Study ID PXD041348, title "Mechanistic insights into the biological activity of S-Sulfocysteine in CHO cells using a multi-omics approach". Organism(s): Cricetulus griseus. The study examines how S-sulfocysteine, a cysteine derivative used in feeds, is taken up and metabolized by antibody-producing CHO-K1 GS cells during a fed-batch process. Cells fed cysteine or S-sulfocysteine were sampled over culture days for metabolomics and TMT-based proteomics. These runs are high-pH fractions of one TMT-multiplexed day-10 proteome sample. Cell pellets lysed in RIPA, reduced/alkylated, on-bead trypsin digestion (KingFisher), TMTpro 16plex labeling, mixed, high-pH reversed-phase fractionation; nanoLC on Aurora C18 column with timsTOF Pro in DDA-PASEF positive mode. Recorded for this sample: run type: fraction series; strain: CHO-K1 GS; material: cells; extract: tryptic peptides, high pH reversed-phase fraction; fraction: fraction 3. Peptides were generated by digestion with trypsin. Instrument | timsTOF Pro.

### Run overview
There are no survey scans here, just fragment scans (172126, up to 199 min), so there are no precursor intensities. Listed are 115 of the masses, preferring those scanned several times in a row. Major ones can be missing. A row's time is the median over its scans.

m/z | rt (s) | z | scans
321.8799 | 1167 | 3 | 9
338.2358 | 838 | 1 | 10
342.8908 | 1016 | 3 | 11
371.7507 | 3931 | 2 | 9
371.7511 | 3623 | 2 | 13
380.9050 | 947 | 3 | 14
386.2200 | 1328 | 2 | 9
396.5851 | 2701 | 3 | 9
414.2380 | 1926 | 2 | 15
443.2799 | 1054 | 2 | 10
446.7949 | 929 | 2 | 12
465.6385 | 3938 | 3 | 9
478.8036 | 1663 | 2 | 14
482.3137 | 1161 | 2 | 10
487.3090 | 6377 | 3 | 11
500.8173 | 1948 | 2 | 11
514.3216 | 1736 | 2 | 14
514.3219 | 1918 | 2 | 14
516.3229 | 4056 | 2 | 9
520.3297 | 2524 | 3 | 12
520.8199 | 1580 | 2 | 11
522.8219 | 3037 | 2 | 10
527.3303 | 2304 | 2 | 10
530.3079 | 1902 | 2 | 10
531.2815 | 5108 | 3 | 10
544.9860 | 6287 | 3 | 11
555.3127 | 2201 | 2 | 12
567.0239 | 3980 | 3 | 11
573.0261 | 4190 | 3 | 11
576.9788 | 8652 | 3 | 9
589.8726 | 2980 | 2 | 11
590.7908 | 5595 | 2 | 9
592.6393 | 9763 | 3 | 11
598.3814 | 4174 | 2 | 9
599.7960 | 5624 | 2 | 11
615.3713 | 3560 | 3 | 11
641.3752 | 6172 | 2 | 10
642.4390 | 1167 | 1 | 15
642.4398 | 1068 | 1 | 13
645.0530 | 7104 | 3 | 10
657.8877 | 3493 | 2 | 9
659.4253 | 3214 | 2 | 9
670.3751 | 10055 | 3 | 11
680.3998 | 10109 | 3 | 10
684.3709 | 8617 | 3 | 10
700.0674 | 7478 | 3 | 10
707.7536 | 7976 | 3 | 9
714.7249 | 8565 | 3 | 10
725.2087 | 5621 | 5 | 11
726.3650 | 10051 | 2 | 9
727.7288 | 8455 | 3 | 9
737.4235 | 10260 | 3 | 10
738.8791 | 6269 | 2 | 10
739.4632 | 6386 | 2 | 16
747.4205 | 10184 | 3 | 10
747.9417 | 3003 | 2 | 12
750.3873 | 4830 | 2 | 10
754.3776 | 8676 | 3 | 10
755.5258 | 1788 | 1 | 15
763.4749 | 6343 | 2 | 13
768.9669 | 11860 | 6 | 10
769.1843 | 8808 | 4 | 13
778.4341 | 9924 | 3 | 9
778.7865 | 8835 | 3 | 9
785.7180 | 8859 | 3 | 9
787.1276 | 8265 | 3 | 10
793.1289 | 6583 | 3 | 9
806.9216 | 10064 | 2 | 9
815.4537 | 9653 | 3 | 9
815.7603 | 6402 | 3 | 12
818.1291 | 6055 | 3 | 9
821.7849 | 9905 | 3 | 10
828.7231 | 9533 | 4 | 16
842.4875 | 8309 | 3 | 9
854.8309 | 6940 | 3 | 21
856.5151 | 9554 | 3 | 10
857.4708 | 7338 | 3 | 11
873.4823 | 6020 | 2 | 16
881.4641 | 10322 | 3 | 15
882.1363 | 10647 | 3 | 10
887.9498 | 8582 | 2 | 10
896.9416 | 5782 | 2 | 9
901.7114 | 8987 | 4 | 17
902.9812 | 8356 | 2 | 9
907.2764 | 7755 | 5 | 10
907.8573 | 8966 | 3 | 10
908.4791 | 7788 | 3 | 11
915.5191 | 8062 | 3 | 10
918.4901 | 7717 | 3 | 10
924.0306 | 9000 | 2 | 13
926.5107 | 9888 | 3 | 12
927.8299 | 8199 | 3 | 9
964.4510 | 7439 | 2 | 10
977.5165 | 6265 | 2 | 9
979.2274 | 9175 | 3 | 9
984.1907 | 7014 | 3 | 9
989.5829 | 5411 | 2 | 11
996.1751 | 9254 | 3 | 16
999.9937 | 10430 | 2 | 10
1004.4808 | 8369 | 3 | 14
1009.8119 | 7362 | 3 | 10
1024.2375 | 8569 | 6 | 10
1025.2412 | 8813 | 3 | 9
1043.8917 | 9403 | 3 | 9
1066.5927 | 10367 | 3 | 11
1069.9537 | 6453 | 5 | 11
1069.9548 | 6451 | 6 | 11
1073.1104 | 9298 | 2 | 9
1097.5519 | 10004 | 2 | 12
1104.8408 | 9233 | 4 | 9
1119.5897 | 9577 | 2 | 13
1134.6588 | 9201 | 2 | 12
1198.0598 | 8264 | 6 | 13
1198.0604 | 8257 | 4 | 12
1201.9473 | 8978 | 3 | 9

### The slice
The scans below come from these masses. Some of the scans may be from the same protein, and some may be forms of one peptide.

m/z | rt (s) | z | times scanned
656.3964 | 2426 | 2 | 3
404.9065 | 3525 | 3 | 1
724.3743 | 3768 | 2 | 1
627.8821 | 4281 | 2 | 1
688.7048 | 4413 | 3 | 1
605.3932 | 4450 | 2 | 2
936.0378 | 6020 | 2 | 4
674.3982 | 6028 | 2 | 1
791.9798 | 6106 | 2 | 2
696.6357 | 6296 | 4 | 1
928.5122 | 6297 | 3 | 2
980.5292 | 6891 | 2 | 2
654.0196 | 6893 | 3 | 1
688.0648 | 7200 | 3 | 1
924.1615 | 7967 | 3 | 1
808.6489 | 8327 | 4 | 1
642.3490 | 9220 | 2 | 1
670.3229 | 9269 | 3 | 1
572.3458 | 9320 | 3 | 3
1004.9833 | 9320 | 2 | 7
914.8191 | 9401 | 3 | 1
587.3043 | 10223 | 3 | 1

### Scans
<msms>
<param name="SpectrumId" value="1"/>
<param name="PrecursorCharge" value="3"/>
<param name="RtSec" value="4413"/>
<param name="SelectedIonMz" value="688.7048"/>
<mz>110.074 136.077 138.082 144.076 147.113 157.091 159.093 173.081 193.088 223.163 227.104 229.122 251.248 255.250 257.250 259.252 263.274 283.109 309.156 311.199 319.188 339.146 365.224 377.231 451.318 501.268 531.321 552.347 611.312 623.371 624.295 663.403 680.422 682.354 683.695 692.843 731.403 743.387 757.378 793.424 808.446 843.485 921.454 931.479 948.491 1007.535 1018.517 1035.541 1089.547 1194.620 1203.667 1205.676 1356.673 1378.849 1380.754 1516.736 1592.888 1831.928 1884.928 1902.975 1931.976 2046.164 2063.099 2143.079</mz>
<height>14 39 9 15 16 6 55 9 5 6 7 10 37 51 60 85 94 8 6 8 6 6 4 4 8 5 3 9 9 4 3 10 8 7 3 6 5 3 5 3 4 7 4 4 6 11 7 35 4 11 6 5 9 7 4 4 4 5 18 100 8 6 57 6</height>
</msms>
Peptide: (+304.21)-SRAEAESWYQTK(+304.21) (very high, 99%)
Protein: Keratin, type II cytoskeletal 6B (KRT6B, P04259, Homo sapiens) (or a close relative), a common contaminant
Assigned peaks: {"Imm-W": 159.093, "Imm-Y": 136.077, "b7": 1035.541, "a7": 1007.535, "y3-NH3": 663.403, "b8^2": 611.312, "y3": 680.422, "y1": 451.318, "b7-NH3": 1018.517, "y4": 843.485, "b6": 948.491, "b9^2": 692.843, "b4-NH3": 731.403, "b6-NH3": 931.479, "y10": 1516.736, "b2-NH3": 531.321}

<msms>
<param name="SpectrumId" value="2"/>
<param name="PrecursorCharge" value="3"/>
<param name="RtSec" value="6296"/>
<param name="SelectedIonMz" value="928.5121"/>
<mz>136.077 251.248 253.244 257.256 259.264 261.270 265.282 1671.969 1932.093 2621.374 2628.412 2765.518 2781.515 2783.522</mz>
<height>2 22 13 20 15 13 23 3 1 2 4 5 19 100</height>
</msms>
Peptide: (+304.21)-ADTQTYQPYNK(+304.21)DWIK(+304.21) (low, 60%)
Protein: Enhancer of rudimentary homolog (H671_7g18823, A0A061I081), if the peptide is right
Assigned peaks: {"precursor": 2783.522, "y8": 1671.969, "Imm-Y": 136.077}

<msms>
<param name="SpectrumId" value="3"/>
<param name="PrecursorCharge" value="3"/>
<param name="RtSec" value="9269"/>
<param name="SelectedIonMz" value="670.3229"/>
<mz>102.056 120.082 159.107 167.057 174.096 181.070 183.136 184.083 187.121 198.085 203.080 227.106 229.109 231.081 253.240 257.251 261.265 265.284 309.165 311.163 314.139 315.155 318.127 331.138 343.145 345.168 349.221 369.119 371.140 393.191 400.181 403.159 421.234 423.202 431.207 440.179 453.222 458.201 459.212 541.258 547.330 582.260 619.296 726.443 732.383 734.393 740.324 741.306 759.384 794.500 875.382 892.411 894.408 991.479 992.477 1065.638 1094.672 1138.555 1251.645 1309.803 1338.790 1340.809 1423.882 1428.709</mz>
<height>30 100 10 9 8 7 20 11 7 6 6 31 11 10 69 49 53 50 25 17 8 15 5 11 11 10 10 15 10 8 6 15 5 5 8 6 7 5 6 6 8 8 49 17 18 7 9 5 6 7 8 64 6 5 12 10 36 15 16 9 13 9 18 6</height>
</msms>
Peptide: (+42.01)-AEAGSNSVLFVC(+57.02)LGNIC(+57.02)R (high, 90%)
Protein: Low molecular weight phosphotyrosine protein phosphatase (Acp1, A0A8C2LH05)
Assigned peaks: {"Imm-F": 120.082, "y7": 892.411, "y5": 619.296, "Imm-E": 102.056, "y6": 732.383, "y10": 1251.645, "y9": 1138.555, "b8-H2O": 740.324, "y3-NH3": 431.207, "b3": 314.139, "y7-NH3": 875.382, "b5-H2O": 440.179, "y8": 991.479, "y2-NH3": 318.127, "b8-NH3": 741.306}

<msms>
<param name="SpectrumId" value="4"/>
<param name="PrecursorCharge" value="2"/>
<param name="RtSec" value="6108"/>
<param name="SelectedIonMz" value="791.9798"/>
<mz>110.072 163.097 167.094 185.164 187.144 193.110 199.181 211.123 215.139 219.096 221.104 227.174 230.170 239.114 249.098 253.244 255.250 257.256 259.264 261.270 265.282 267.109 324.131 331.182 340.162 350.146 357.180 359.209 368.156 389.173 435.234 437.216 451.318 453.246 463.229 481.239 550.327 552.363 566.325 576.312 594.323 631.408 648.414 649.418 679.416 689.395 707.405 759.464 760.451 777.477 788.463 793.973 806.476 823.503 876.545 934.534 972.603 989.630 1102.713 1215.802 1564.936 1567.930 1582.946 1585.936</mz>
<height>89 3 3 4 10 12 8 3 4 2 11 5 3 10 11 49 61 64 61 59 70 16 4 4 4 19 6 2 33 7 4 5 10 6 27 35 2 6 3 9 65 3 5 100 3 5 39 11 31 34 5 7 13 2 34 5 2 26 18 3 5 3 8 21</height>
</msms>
Peptide: (+42.01)-SHTILLVQPTK(+304.21) (very high, 99%)
Protein: Enhancer of rudimentary homolog (H671_7g18823, A0A061I081)
Assigned peaks: {"y3": 649.418, "Imm-H": 110.072, "b5": 594.323, "b6": 707.405, "b4": 481.239, "y4": 777.477, "y5": 876.545, "b3": 368.156, "y4-NH3": 760.451, "b4-H2O": 463.229, "y6": 989.630, "b3-H2O": 350.146, "y7": 1102.713, "b2": 267.109, "b7": 806.476, "b2-H2O": 249.098, "y4-H2O": 759.464, "y1": 451.318, "int. TI-CO": 187.144, "a2": 239.114, "b5-H2O": 576.312, "int. IL-CO": 199.181, "precursor": 1582.946, "a4": 453.246, "y2": 552.363, "int. IL": 227.174, "b6-H2O": 689.395, "b8": 934.534, "b7-H2O": 788.463, "a3": 340.162, "int. TI": 215.139, "a5": 566.325, "a6": 679.416, "y8": 1215.802, "y3-H2O": 631.408, "y6-NH3": 972.603}

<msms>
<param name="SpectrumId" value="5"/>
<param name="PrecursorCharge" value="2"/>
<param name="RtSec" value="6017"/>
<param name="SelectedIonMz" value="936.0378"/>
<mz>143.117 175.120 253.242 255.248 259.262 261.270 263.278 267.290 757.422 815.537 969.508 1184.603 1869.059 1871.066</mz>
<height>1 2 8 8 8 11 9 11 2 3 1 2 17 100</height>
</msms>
Peptide: (+304.21)-IVGIQSPDQQAALAR (high, 90%)
Protein: Evolutionarily conserved signaling intermediate in Toll pathway, mitochondrial (Ecsit, A0A9J7GY04)
Assigned peaks: {"precursor": 1871.066, "b5": 815.537, "y7": 757.422, "y1": 175.120, "y11": 1184.603, "y9": 969.508}

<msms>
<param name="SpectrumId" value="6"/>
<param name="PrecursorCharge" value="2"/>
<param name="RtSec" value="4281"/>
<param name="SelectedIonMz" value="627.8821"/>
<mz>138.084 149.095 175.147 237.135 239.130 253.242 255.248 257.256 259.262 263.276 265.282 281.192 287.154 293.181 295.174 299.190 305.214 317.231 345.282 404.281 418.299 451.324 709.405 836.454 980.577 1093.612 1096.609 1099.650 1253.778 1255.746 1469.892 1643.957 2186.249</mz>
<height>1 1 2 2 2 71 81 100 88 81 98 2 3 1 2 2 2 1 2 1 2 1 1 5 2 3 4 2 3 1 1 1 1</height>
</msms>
Peptide: unidentified

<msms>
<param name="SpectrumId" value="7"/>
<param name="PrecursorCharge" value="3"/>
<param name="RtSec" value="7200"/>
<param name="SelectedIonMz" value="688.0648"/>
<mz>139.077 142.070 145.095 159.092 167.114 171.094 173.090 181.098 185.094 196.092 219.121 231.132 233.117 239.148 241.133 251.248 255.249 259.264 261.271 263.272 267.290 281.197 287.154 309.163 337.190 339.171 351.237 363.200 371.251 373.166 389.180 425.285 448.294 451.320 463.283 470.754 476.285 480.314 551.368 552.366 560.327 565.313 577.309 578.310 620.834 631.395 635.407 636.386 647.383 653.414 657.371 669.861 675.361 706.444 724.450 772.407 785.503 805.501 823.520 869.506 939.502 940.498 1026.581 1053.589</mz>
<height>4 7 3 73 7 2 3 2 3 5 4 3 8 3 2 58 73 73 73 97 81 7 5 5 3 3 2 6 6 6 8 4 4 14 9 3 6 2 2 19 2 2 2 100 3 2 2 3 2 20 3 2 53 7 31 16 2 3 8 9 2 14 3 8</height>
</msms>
Peptide: (+304.21)-SADPPPAIWVATTK(+304.21) (very high, 99%)
Protein: WD repeat-containing protein 48 (H671_4g11824, A0A061I8X4)
Assigned peaks: {"b3": 578.310, "Imm-W": 159.092, "b4": 675.361, "y4": 724.450, "y3": 653.414, "y2": 552.366, "b5": 772.407, "b7": 940.498, "y1": 451.320, "b2": 463.283, "b8": 1053.589, "y5": 823.520, "y4-H2O": 706.444, "int. PPPA": 363.200, "int. PPPAI": 476.285, "y3-NH3": 636.386, "y5-H2O": 805.501, "int. PPAIW": 565.313, "y3-H2O": 635.407}

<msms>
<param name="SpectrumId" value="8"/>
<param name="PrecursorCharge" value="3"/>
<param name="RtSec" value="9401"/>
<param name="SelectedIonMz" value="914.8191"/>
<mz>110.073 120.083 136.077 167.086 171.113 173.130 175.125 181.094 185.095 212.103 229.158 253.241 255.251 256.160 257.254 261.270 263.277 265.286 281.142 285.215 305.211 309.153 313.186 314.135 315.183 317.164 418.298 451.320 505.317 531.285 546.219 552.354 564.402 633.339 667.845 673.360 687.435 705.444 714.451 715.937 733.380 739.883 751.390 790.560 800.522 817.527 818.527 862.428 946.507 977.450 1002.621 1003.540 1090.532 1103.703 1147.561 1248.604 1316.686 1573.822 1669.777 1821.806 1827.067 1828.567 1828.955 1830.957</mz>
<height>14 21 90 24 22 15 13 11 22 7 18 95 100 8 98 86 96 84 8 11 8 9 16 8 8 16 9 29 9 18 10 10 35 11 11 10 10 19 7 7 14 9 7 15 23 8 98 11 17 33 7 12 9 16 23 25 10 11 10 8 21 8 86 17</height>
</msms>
Peptide: (+304.21)-LSISLPSYESLTGLDETTPTGTR (very high, 99%)
Protein: Transmembrane protein 51 (Tmem51, A0A3L7I9H4)
Assigned peaks: {"b5": 818.527, "Imm-Y": 136.077, "y9": 977.450, "y12": 1248.604, "y11": 1147.561, "b5-H2O": 800.522, "b4": 705.444, "y5": 531.285, "y7": 733.380, "y8": 862.428, "b4-H2O": 687.435, "y10": 1090.532, "b1": 418.298, "tag ion": 305.211, "b7": 1002.621}

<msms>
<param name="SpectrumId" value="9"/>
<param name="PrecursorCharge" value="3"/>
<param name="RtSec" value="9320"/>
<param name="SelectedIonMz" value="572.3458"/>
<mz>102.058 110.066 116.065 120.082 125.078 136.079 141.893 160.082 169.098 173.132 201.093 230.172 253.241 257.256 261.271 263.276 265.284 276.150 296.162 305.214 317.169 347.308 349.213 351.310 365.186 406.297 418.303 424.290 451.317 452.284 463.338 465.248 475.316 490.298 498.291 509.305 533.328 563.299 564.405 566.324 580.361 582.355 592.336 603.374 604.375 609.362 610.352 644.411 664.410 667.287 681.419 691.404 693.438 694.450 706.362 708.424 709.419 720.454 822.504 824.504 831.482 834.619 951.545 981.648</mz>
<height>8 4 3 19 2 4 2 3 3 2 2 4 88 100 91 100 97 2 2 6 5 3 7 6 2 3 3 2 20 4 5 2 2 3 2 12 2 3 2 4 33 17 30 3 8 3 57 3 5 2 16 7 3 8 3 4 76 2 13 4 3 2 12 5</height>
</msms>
Peptide: (+304.21)-FGTVLEALEK(+304.21) (very high, 99%)
Protein: Coiled-coil and C2 domain-containing protein 1B (Cc2d1b, G3GVZ4)
Assigned peaks: {"b4": 709.419, "b3": 610.352, "y2": 580.361, "b3-H2O": 592.336, "y1": 451.317, "Imm-F": 120.082, "a3": 582.355, "b5": 822.504, "b2": 509.305, "b6": 951.545, "b4-H2O": 691.404, "tag ion": 305.214, "b1": 452.284, "y3": 693.438, "a1": 424.290}

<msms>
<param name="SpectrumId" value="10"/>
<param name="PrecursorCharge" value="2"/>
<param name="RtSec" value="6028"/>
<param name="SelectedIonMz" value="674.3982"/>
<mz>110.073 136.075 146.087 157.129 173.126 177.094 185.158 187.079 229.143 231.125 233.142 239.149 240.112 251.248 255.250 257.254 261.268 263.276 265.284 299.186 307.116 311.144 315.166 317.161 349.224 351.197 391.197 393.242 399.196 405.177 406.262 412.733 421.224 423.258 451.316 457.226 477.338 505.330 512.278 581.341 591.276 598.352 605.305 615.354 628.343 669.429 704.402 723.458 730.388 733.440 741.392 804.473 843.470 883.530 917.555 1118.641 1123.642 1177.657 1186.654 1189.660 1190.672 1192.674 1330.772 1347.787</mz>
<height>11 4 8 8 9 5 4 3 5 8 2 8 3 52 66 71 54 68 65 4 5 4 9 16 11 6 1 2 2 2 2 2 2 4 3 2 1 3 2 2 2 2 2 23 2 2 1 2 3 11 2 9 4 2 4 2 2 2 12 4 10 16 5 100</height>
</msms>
Peptide: (+304.21)-TVLDALQQR (high, 90%)
Protein: Coiled-coil and C2 domain-containing protein 1B (Cc2d1b, G3GVZ4)
Assigned peaks: {"precursor": 1347.787, "y5": 615.354, "b4": 733.440, "b5": 804.473, "y7": 843.470, "b6": 917.555, "b2": 505.330, "y6": 730.388, "b1": 406.262, "a2": 477.338}

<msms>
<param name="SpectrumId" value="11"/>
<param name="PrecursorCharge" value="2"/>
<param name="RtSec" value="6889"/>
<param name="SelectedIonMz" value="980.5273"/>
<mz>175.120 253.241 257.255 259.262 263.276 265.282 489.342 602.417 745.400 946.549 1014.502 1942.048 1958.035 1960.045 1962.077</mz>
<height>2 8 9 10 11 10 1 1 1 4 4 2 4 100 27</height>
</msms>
Peptide: (+304.21)-ALIGATDPGDAMPGTIR (high, 90%)
Protein: Nucleoside diphosphate kinase (Nme3, G3HBN6)
Assigned peaks: {"precursor": 1960.045, "b7": 946.549, "y10": 1014.502, "y1": 175.120, "y7": 745.400, "b3": 602.417}

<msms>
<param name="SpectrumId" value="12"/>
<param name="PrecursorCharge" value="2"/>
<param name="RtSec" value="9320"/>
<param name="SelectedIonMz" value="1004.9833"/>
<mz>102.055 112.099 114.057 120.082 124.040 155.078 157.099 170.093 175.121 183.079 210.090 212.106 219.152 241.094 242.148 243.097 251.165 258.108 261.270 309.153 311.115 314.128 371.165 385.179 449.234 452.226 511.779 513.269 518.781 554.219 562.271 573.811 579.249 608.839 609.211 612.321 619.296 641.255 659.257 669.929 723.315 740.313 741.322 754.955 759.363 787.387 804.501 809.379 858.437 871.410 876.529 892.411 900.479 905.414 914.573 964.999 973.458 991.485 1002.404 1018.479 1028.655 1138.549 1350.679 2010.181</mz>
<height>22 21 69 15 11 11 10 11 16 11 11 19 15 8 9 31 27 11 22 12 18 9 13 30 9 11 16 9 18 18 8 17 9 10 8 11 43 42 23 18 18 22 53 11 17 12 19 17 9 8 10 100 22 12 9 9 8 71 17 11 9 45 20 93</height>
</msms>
The same neutral mass as scan 3, at another charge. Recurring here: that scan's y5, y7, y8 and y9.
Peptide: (+42.01)-AEAGSNSVLFVC(+57.02)LGNIC(+57.02)R (very high, 99%)
Protein: Low molecular weight phosphotyrosine protein phosphatase (Acp1, A0A8C2LH05)
Assigned peaks: {"y7": 892.411, "y8": 991.485, "b1": 114.057, "y9": 1138.549, "y5": 619.296, "b7-H2O": 641.255, "b2": 243.097, "b7": 659.257, "b8-H2O": 740.313, "Imm-E": 102.055, "y11": 1350.679, "b6-H2O": 554.219, "y1": 175.121, "Imm-F": 120.082, "int. EAG": 258.108, "b10": 1018.479, "y4": 562.271, "b9": 871.410}

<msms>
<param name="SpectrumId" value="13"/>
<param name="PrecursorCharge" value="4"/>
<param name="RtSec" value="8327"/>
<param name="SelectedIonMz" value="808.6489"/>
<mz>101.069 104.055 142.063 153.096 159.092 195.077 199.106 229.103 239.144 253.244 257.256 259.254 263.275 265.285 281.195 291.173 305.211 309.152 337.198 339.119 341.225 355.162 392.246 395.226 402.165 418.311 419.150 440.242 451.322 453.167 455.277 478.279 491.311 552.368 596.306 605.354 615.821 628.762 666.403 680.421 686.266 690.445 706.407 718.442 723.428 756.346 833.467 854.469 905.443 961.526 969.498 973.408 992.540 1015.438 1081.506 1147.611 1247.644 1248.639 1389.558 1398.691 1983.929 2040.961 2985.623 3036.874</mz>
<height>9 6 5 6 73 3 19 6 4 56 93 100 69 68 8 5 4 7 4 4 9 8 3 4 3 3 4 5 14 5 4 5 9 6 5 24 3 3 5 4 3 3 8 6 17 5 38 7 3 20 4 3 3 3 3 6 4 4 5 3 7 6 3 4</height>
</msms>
Peptide: (+304.21)-SVNLDQWTPEQIQC(+57.02)MQDMGNTK(+304.21) (very high, 99%)
Protein: Stromal membrane-associated protein 1 isoform X3 (Smap1, A0A9J7F6H1)
Assigned peaks: {"Imm-W": 159.092, "b5": 833.467, "b3": 605.354, "b6": 961.526, "y4": 723.428, "y1": 451.322, "b2": 491.311, "y4-NH3": 706.407, "int. PEQ": 355.162, "y14": 1983.929, "y5": 854.469, "y2": 552.368, "b7": 1147.611, "Imm-M": 104.055, "b4": 718.442, "int. PEQIQ": 596.306, "y3": 666.403, "y6": 969.498, "b8": 1248.639, "b1": 392.246, "a4": 690.445}

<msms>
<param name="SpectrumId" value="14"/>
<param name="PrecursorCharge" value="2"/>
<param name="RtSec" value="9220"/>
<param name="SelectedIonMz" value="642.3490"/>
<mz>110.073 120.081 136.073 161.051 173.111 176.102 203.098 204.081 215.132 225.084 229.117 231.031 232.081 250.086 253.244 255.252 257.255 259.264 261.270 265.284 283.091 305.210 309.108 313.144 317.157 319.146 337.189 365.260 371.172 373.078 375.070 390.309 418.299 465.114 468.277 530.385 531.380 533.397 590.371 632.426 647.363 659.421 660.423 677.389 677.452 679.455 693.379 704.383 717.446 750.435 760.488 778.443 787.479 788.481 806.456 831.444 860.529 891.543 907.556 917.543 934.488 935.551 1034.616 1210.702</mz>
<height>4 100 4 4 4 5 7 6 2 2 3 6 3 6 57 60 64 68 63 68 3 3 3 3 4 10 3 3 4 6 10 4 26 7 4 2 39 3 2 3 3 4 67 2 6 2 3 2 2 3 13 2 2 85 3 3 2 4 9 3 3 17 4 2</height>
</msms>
Peptide: (+304.21)-LLEQFVC(+57.02)A (very high, 98%)
Protein: Small ribosomal subunit protein mS40 (I79_013161, G3HQQ6)
Assigned peaks: {"Imm-F": 120.081, "b4": 788.481, "b3": 660.423, "b2": 531.380, "b1": 418.299, "b5": 935.551, "a4": 760.488, "a5": 907.556, "y2": 250.086, "b6": 1034.616, "b5-H2O": 917.543, "a3": 632.426}

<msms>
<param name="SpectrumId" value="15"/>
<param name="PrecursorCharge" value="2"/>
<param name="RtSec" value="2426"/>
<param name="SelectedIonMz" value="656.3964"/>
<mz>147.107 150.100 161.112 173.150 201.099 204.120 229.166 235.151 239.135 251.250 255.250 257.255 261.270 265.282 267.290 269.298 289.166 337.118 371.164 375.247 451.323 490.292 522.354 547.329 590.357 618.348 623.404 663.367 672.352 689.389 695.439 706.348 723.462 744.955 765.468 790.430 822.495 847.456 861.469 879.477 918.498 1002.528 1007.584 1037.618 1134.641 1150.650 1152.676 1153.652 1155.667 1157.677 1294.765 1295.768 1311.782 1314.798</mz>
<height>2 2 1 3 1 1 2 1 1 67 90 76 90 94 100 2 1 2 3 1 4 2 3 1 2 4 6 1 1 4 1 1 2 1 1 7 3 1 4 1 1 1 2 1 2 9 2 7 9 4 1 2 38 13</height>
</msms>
Peptide: (+304.21)-GQGAATAK(+304.21) (high, 90%)
Protein: Coiled-coil and C2 domain-containing protein 1B (Cc2d1b, G3GVZ4)
Assigned peaks: {"precursor": 1311.782, "b6": 790.430, "y3": 623.404, "b7": 861.469, "b5": 689.389, "b4": 618.348, "y1": 451.323, "y2": 522.354, "y6": 822.495, "a4": 590.357, "b2": 490.292, "b5-NH3": 672.352, "y5": 765.468}

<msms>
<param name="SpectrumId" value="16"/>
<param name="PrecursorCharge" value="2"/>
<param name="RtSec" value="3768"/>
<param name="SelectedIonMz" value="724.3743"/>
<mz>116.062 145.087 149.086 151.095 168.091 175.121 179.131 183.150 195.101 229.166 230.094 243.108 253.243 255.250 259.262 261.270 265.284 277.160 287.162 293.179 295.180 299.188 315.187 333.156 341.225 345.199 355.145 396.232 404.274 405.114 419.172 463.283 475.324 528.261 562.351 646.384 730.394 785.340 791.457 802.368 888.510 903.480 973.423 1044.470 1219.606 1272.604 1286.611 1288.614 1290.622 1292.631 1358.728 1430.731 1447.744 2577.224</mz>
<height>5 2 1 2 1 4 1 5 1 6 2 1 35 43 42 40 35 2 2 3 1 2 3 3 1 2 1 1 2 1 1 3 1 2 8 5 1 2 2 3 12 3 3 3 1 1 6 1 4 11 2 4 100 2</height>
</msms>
Peptide: (+304.21)-VAGNPC(+57.02)PIC(+57.02)R (high, 90%)
Protein: Small ribosomal subunit protein mS40 (I79_013161, G3HQQ6)
Assigned peaks: {"precursor": 1447.744, "b4": 646.384, "y1": 175.121, "y6": 802.368, "b6": 903.480, "y9": 1044.470, "y8": 973.423, "y4-NH3": 528.261, "y6-NH3": 785.340, "b2": 475.324}

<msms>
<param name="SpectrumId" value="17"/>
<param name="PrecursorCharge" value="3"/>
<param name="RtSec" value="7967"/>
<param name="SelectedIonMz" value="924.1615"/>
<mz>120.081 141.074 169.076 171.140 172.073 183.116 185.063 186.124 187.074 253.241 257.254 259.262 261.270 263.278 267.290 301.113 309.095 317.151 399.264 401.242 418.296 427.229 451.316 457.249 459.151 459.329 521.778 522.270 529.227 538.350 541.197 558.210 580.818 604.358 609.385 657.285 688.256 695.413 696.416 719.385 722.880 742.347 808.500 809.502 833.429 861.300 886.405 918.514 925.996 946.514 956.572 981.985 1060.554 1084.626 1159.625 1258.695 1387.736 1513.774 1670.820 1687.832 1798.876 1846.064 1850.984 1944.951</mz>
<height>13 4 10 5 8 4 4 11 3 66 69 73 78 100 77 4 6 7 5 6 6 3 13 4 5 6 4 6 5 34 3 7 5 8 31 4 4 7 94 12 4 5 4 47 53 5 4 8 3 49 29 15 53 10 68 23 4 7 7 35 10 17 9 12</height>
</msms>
Peptide: none found
Some peaks fit a peptide that may have been co-isolated: (+304.21)-LGEDNINVVEGNEQFISASK(+304.21), 3+, precursor 924.49. Ions: y2 538.350, b3 604.358, y3 609.385, y4 696.416, b4 719.385, y5 809.502, b5 833.429, b6 946.514, y6 956.572, b7 1060.554, y7 1084.626, b8 1159.625, b9 1258.695, b10 1387.736, y11 1513.774

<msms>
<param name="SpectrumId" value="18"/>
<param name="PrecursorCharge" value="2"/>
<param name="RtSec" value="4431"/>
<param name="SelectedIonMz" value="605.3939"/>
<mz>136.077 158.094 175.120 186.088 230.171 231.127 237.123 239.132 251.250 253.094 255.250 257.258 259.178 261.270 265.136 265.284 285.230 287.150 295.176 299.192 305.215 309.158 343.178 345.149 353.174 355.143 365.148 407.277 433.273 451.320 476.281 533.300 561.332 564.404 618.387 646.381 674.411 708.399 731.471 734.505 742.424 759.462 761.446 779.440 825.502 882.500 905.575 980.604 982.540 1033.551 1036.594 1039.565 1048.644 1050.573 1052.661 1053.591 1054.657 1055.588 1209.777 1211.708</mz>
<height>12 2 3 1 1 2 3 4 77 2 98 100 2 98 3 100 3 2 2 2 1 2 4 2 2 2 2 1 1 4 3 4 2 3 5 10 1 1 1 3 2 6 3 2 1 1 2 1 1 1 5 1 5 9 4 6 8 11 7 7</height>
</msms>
Peptide: no confident match

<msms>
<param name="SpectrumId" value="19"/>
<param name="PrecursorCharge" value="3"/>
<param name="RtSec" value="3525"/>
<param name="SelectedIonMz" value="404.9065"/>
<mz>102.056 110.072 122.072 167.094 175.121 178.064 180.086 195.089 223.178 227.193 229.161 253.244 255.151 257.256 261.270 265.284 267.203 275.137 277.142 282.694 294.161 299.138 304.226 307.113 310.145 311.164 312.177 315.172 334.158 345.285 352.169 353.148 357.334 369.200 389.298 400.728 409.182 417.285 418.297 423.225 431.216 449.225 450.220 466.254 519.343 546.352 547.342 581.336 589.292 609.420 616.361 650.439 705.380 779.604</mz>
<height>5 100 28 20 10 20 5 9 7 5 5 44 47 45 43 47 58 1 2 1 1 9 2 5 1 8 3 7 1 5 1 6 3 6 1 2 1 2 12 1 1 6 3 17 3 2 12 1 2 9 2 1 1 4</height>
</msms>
Peptide: (+304.21)-IESLPGHR (very high, 99%)
Protein: Alpha- and gamma-adaptin-binding protein p34 (Aagab, G3H8P1)
Assigned peaks: {"Imm-H": 110.072, "y4": 466.254, "b2": 547.342, "b1": 418.297, "y1": 175.121, "y3": 369.200, "y4-NH3": 449.225, "Imm-E": 102.056, "y2": 312.177, "a2": 519.343, "b3-H2O": 616.361, "y3-NH3": 352.169}

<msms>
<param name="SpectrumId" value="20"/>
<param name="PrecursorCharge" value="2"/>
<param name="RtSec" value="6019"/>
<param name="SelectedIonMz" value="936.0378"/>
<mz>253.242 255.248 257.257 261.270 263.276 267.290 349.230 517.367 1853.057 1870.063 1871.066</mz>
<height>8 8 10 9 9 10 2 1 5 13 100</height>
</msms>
Peptide: (+304.21)-IVGIQSPDQQAALAR (low, 60%)
Protein: Evolutionarily conserved signaling intermediate in Toll pathway, mitochondrial (Ecsit, A0A9J7GY04), if the peptide is right
Assigned peaks: {"precursor": 1871.066, "b2": 517.367}

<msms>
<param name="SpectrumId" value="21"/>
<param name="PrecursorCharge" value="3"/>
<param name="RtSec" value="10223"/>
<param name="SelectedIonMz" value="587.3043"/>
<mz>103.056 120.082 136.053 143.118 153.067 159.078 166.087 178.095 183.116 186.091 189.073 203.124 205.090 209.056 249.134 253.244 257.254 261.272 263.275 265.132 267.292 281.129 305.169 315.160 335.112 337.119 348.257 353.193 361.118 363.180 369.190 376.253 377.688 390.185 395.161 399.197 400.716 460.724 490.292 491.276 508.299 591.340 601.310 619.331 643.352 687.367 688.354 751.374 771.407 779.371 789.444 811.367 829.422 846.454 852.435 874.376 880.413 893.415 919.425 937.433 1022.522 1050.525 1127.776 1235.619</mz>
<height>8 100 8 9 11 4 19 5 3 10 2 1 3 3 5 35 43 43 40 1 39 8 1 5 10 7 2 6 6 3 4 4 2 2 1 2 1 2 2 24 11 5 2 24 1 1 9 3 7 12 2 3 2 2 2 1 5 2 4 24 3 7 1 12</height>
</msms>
Peptide: (+304.21)-ALMAAYESREAPF (high, 85%)
Protein: Mitochondrial uncoupling protein 2 (I79_020373, G3I9W2)
Assigned peaks: {"Imm-F": 120.082, "y5": 619.331, "y1": 166.087, "y6-H2O": 688.354, "b1": 376.253, "y5-H2O": 601.310, "a1": 348.257}

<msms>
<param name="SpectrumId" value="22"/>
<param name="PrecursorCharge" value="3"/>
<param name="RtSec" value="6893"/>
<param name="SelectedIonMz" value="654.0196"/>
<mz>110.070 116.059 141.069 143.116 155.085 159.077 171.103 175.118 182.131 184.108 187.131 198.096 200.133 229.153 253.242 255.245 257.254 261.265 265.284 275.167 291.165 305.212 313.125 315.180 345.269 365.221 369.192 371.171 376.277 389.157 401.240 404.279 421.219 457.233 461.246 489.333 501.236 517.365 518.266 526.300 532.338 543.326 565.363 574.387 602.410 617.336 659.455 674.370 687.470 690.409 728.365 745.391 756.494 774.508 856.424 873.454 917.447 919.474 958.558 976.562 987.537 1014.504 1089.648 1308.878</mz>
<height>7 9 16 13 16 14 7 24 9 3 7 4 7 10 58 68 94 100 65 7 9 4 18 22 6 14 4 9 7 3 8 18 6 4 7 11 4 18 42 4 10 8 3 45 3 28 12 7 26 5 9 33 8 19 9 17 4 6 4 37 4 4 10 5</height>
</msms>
Same neutral mass as scan 11, in a different charge state and at about the same time. The peaks in common include scan 11's b3, y1, y7 and y10.
Peptide: (+304.21)-ALIGATDPGDAMPGTIR (high, 90%)
Protein: Nucleoside diphosphate kinase (Nme3, G3HBN6)
Assigned peaks: {"y7": 745.391, "y1": 175.118, "b2": 489.333, "y7-NH3": 728.365, "y5": 543.326, "y6": 674.370, "y5-NH3": 526.300, "y10": 1014.504, "y9": 917.447, "tag ion": 305.212, "b3": 602.410}
Probably mixed in: (+304.21)-VIGLSSDLQQVGGASAR, 3+, precursor 654.70. Ions: y5 461.246, b2 517.365, y6 518.266, b3 574.387, y7 617.336, b4 687.470, y9 873.454, b7 976.562, b8 1089.648

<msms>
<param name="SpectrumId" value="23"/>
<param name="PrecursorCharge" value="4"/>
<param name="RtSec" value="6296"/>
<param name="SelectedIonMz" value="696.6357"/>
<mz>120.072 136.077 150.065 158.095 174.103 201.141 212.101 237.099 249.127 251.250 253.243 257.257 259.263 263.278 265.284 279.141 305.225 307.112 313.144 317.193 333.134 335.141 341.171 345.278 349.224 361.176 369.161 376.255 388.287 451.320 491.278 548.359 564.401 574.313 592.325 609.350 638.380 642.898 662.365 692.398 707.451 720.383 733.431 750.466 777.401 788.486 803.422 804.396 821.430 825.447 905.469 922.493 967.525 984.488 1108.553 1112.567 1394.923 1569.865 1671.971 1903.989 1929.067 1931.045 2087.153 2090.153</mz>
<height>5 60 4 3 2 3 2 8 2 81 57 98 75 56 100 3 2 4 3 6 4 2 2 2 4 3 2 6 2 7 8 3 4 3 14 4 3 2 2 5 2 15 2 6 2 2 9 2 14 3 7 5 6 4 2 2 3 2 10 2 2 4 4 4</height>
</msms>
Peptide: (+304.21)-ADTQTYQPYNK(+304.21)DWIK(+304.21) (very high, 99%)
Protein: Enhancer of rudimentary homolog (H671_7g18823, A0A061I081)
Assigned peaks: {"Imm-Y": 136.077, "b4": 720.383, "b5": 821.430, "b3": 592.325, "y8": 1671.971, "y14^3": 803.422, "b2": 491.278, "y1": 451.320, "b1": 376.255, "int. PYNK(+304.21)D": 922.493, "y2": 564.401, "b6": 984.488, "b3-H2O": 574.313, "b7": 1112.567, "b5-NH3": 804.396}

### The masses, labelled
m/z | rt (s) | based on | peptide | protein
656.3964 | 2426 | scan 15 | (+304.21)-GQGAATAK(+304.21) | Cc2d1b
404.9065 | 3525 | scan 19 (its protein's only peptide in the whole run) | (+304.21)-IESLPGHR | Aagab (rests on one peptide)
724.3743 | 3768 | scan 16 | (+304.21)-VAGNPC(+57.02)PIC(+57.02)R | Small ribosomal subunit protein mS40 (G3HQQ6)
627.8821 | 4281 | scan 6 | unlabelled | -
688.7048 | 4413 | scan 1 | (+304.21)-SRAEAESWYQTK(+304.21) | KRT6B of Homo sapiens (or a close relative), a contaminant
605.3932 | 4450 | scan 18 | unlabelled | -
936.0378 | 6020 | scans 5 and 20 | (+304.21)-IVGIQSPDQQAALAR | Ecsit
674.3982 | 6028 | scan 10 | (+304.21)-TVLDALQQR | Cc2d1b
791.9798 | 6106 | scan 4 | (+42.01)-SHTILLVQPTK(+304.21) | Enhancer of rudimentary homolog (A0A061I081)
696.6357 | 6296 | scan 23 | (+304.21)-ADTQTYQPYNK(+304.21)DWIK(+304.21) | Enhancer of rudimentary homolog (A0A061I081)
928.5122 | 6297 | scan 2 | (+304.21)-ADTQTYQPYNK(+304.21)DWIK(+304.21) (uncertain) | Enhancer of rudimentary homolog (A0A061I081), if the peptide is right
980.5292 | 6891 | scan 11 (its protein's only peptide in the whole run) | (+304.21)-ALIGATDPGDAMPGTIR | Nme3 (rests on one peptide)
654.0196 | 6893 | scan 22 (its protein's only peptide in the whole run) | (+304.21)-ALIGATDPGDAMPGTIR | Nme3 (rests on one peptide)
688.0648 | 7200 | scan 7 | (+304.21)-SADPPPAIWVATTK(+304.21) | WD repeat-containing protein 48 (A0A061I8X4)
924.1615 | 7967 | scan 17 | unlabelled | -
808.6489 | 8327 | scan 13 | (+304.21)-SVNLDQWTPEQIQC(+57.02)MQDMGNTK(+304.21) | Smap1
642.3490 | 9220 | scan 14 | (+304.21)-LLEQFVC(+57.02)A | Small ribosomal subunit protein mS40 (G3HQQ6)
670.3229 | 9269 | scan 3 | (+42.01)-AEAGSNSVLFVC(+57.02)LGNIC(+57.02)R | Acp1
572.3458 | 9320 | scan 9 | (+304.21)-FGTVLEALEK(+304.21) | Cc2d1b
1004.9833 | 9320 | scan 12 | (+42.01)-AEAGSNSVLFVC(+57.02)LGNIC(+57.02)R | Acp1
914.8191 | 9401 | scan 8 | (+304.21)-LSISLPSYESLTGLDETTPTGTR | Tmem51
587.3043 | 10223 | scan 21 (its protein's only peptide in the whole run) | (+304.21)-ALMAAYESREAPF | Mitochondrial uncoupling protein 2 (G3I9W2) (rests on one peptide)

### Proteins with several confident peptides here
- Scans 4 and 23: 2 peptides of Enhancer of rudimentary homolog (H671_7g18823, A0A061I081). These scans cover residues 2-12 and 74-88 of its 318 residues. Scan 2 may belong here too.
- Scans 9, 10 and 15: 3 peptides of Coiled-coil and C2 domain-containing protein 1B (Cc2d1b, G3GVZ4). These scans cover residues 14-21, 317-326 and 385-393 of its 851 residues.
- Scans 14 and 16: 2 peptides of Small ribosomal subunit protein mS40 (I79_013161, G3HQQ6). These scans cover residues 166-175 and 188-195 of its 323 residues.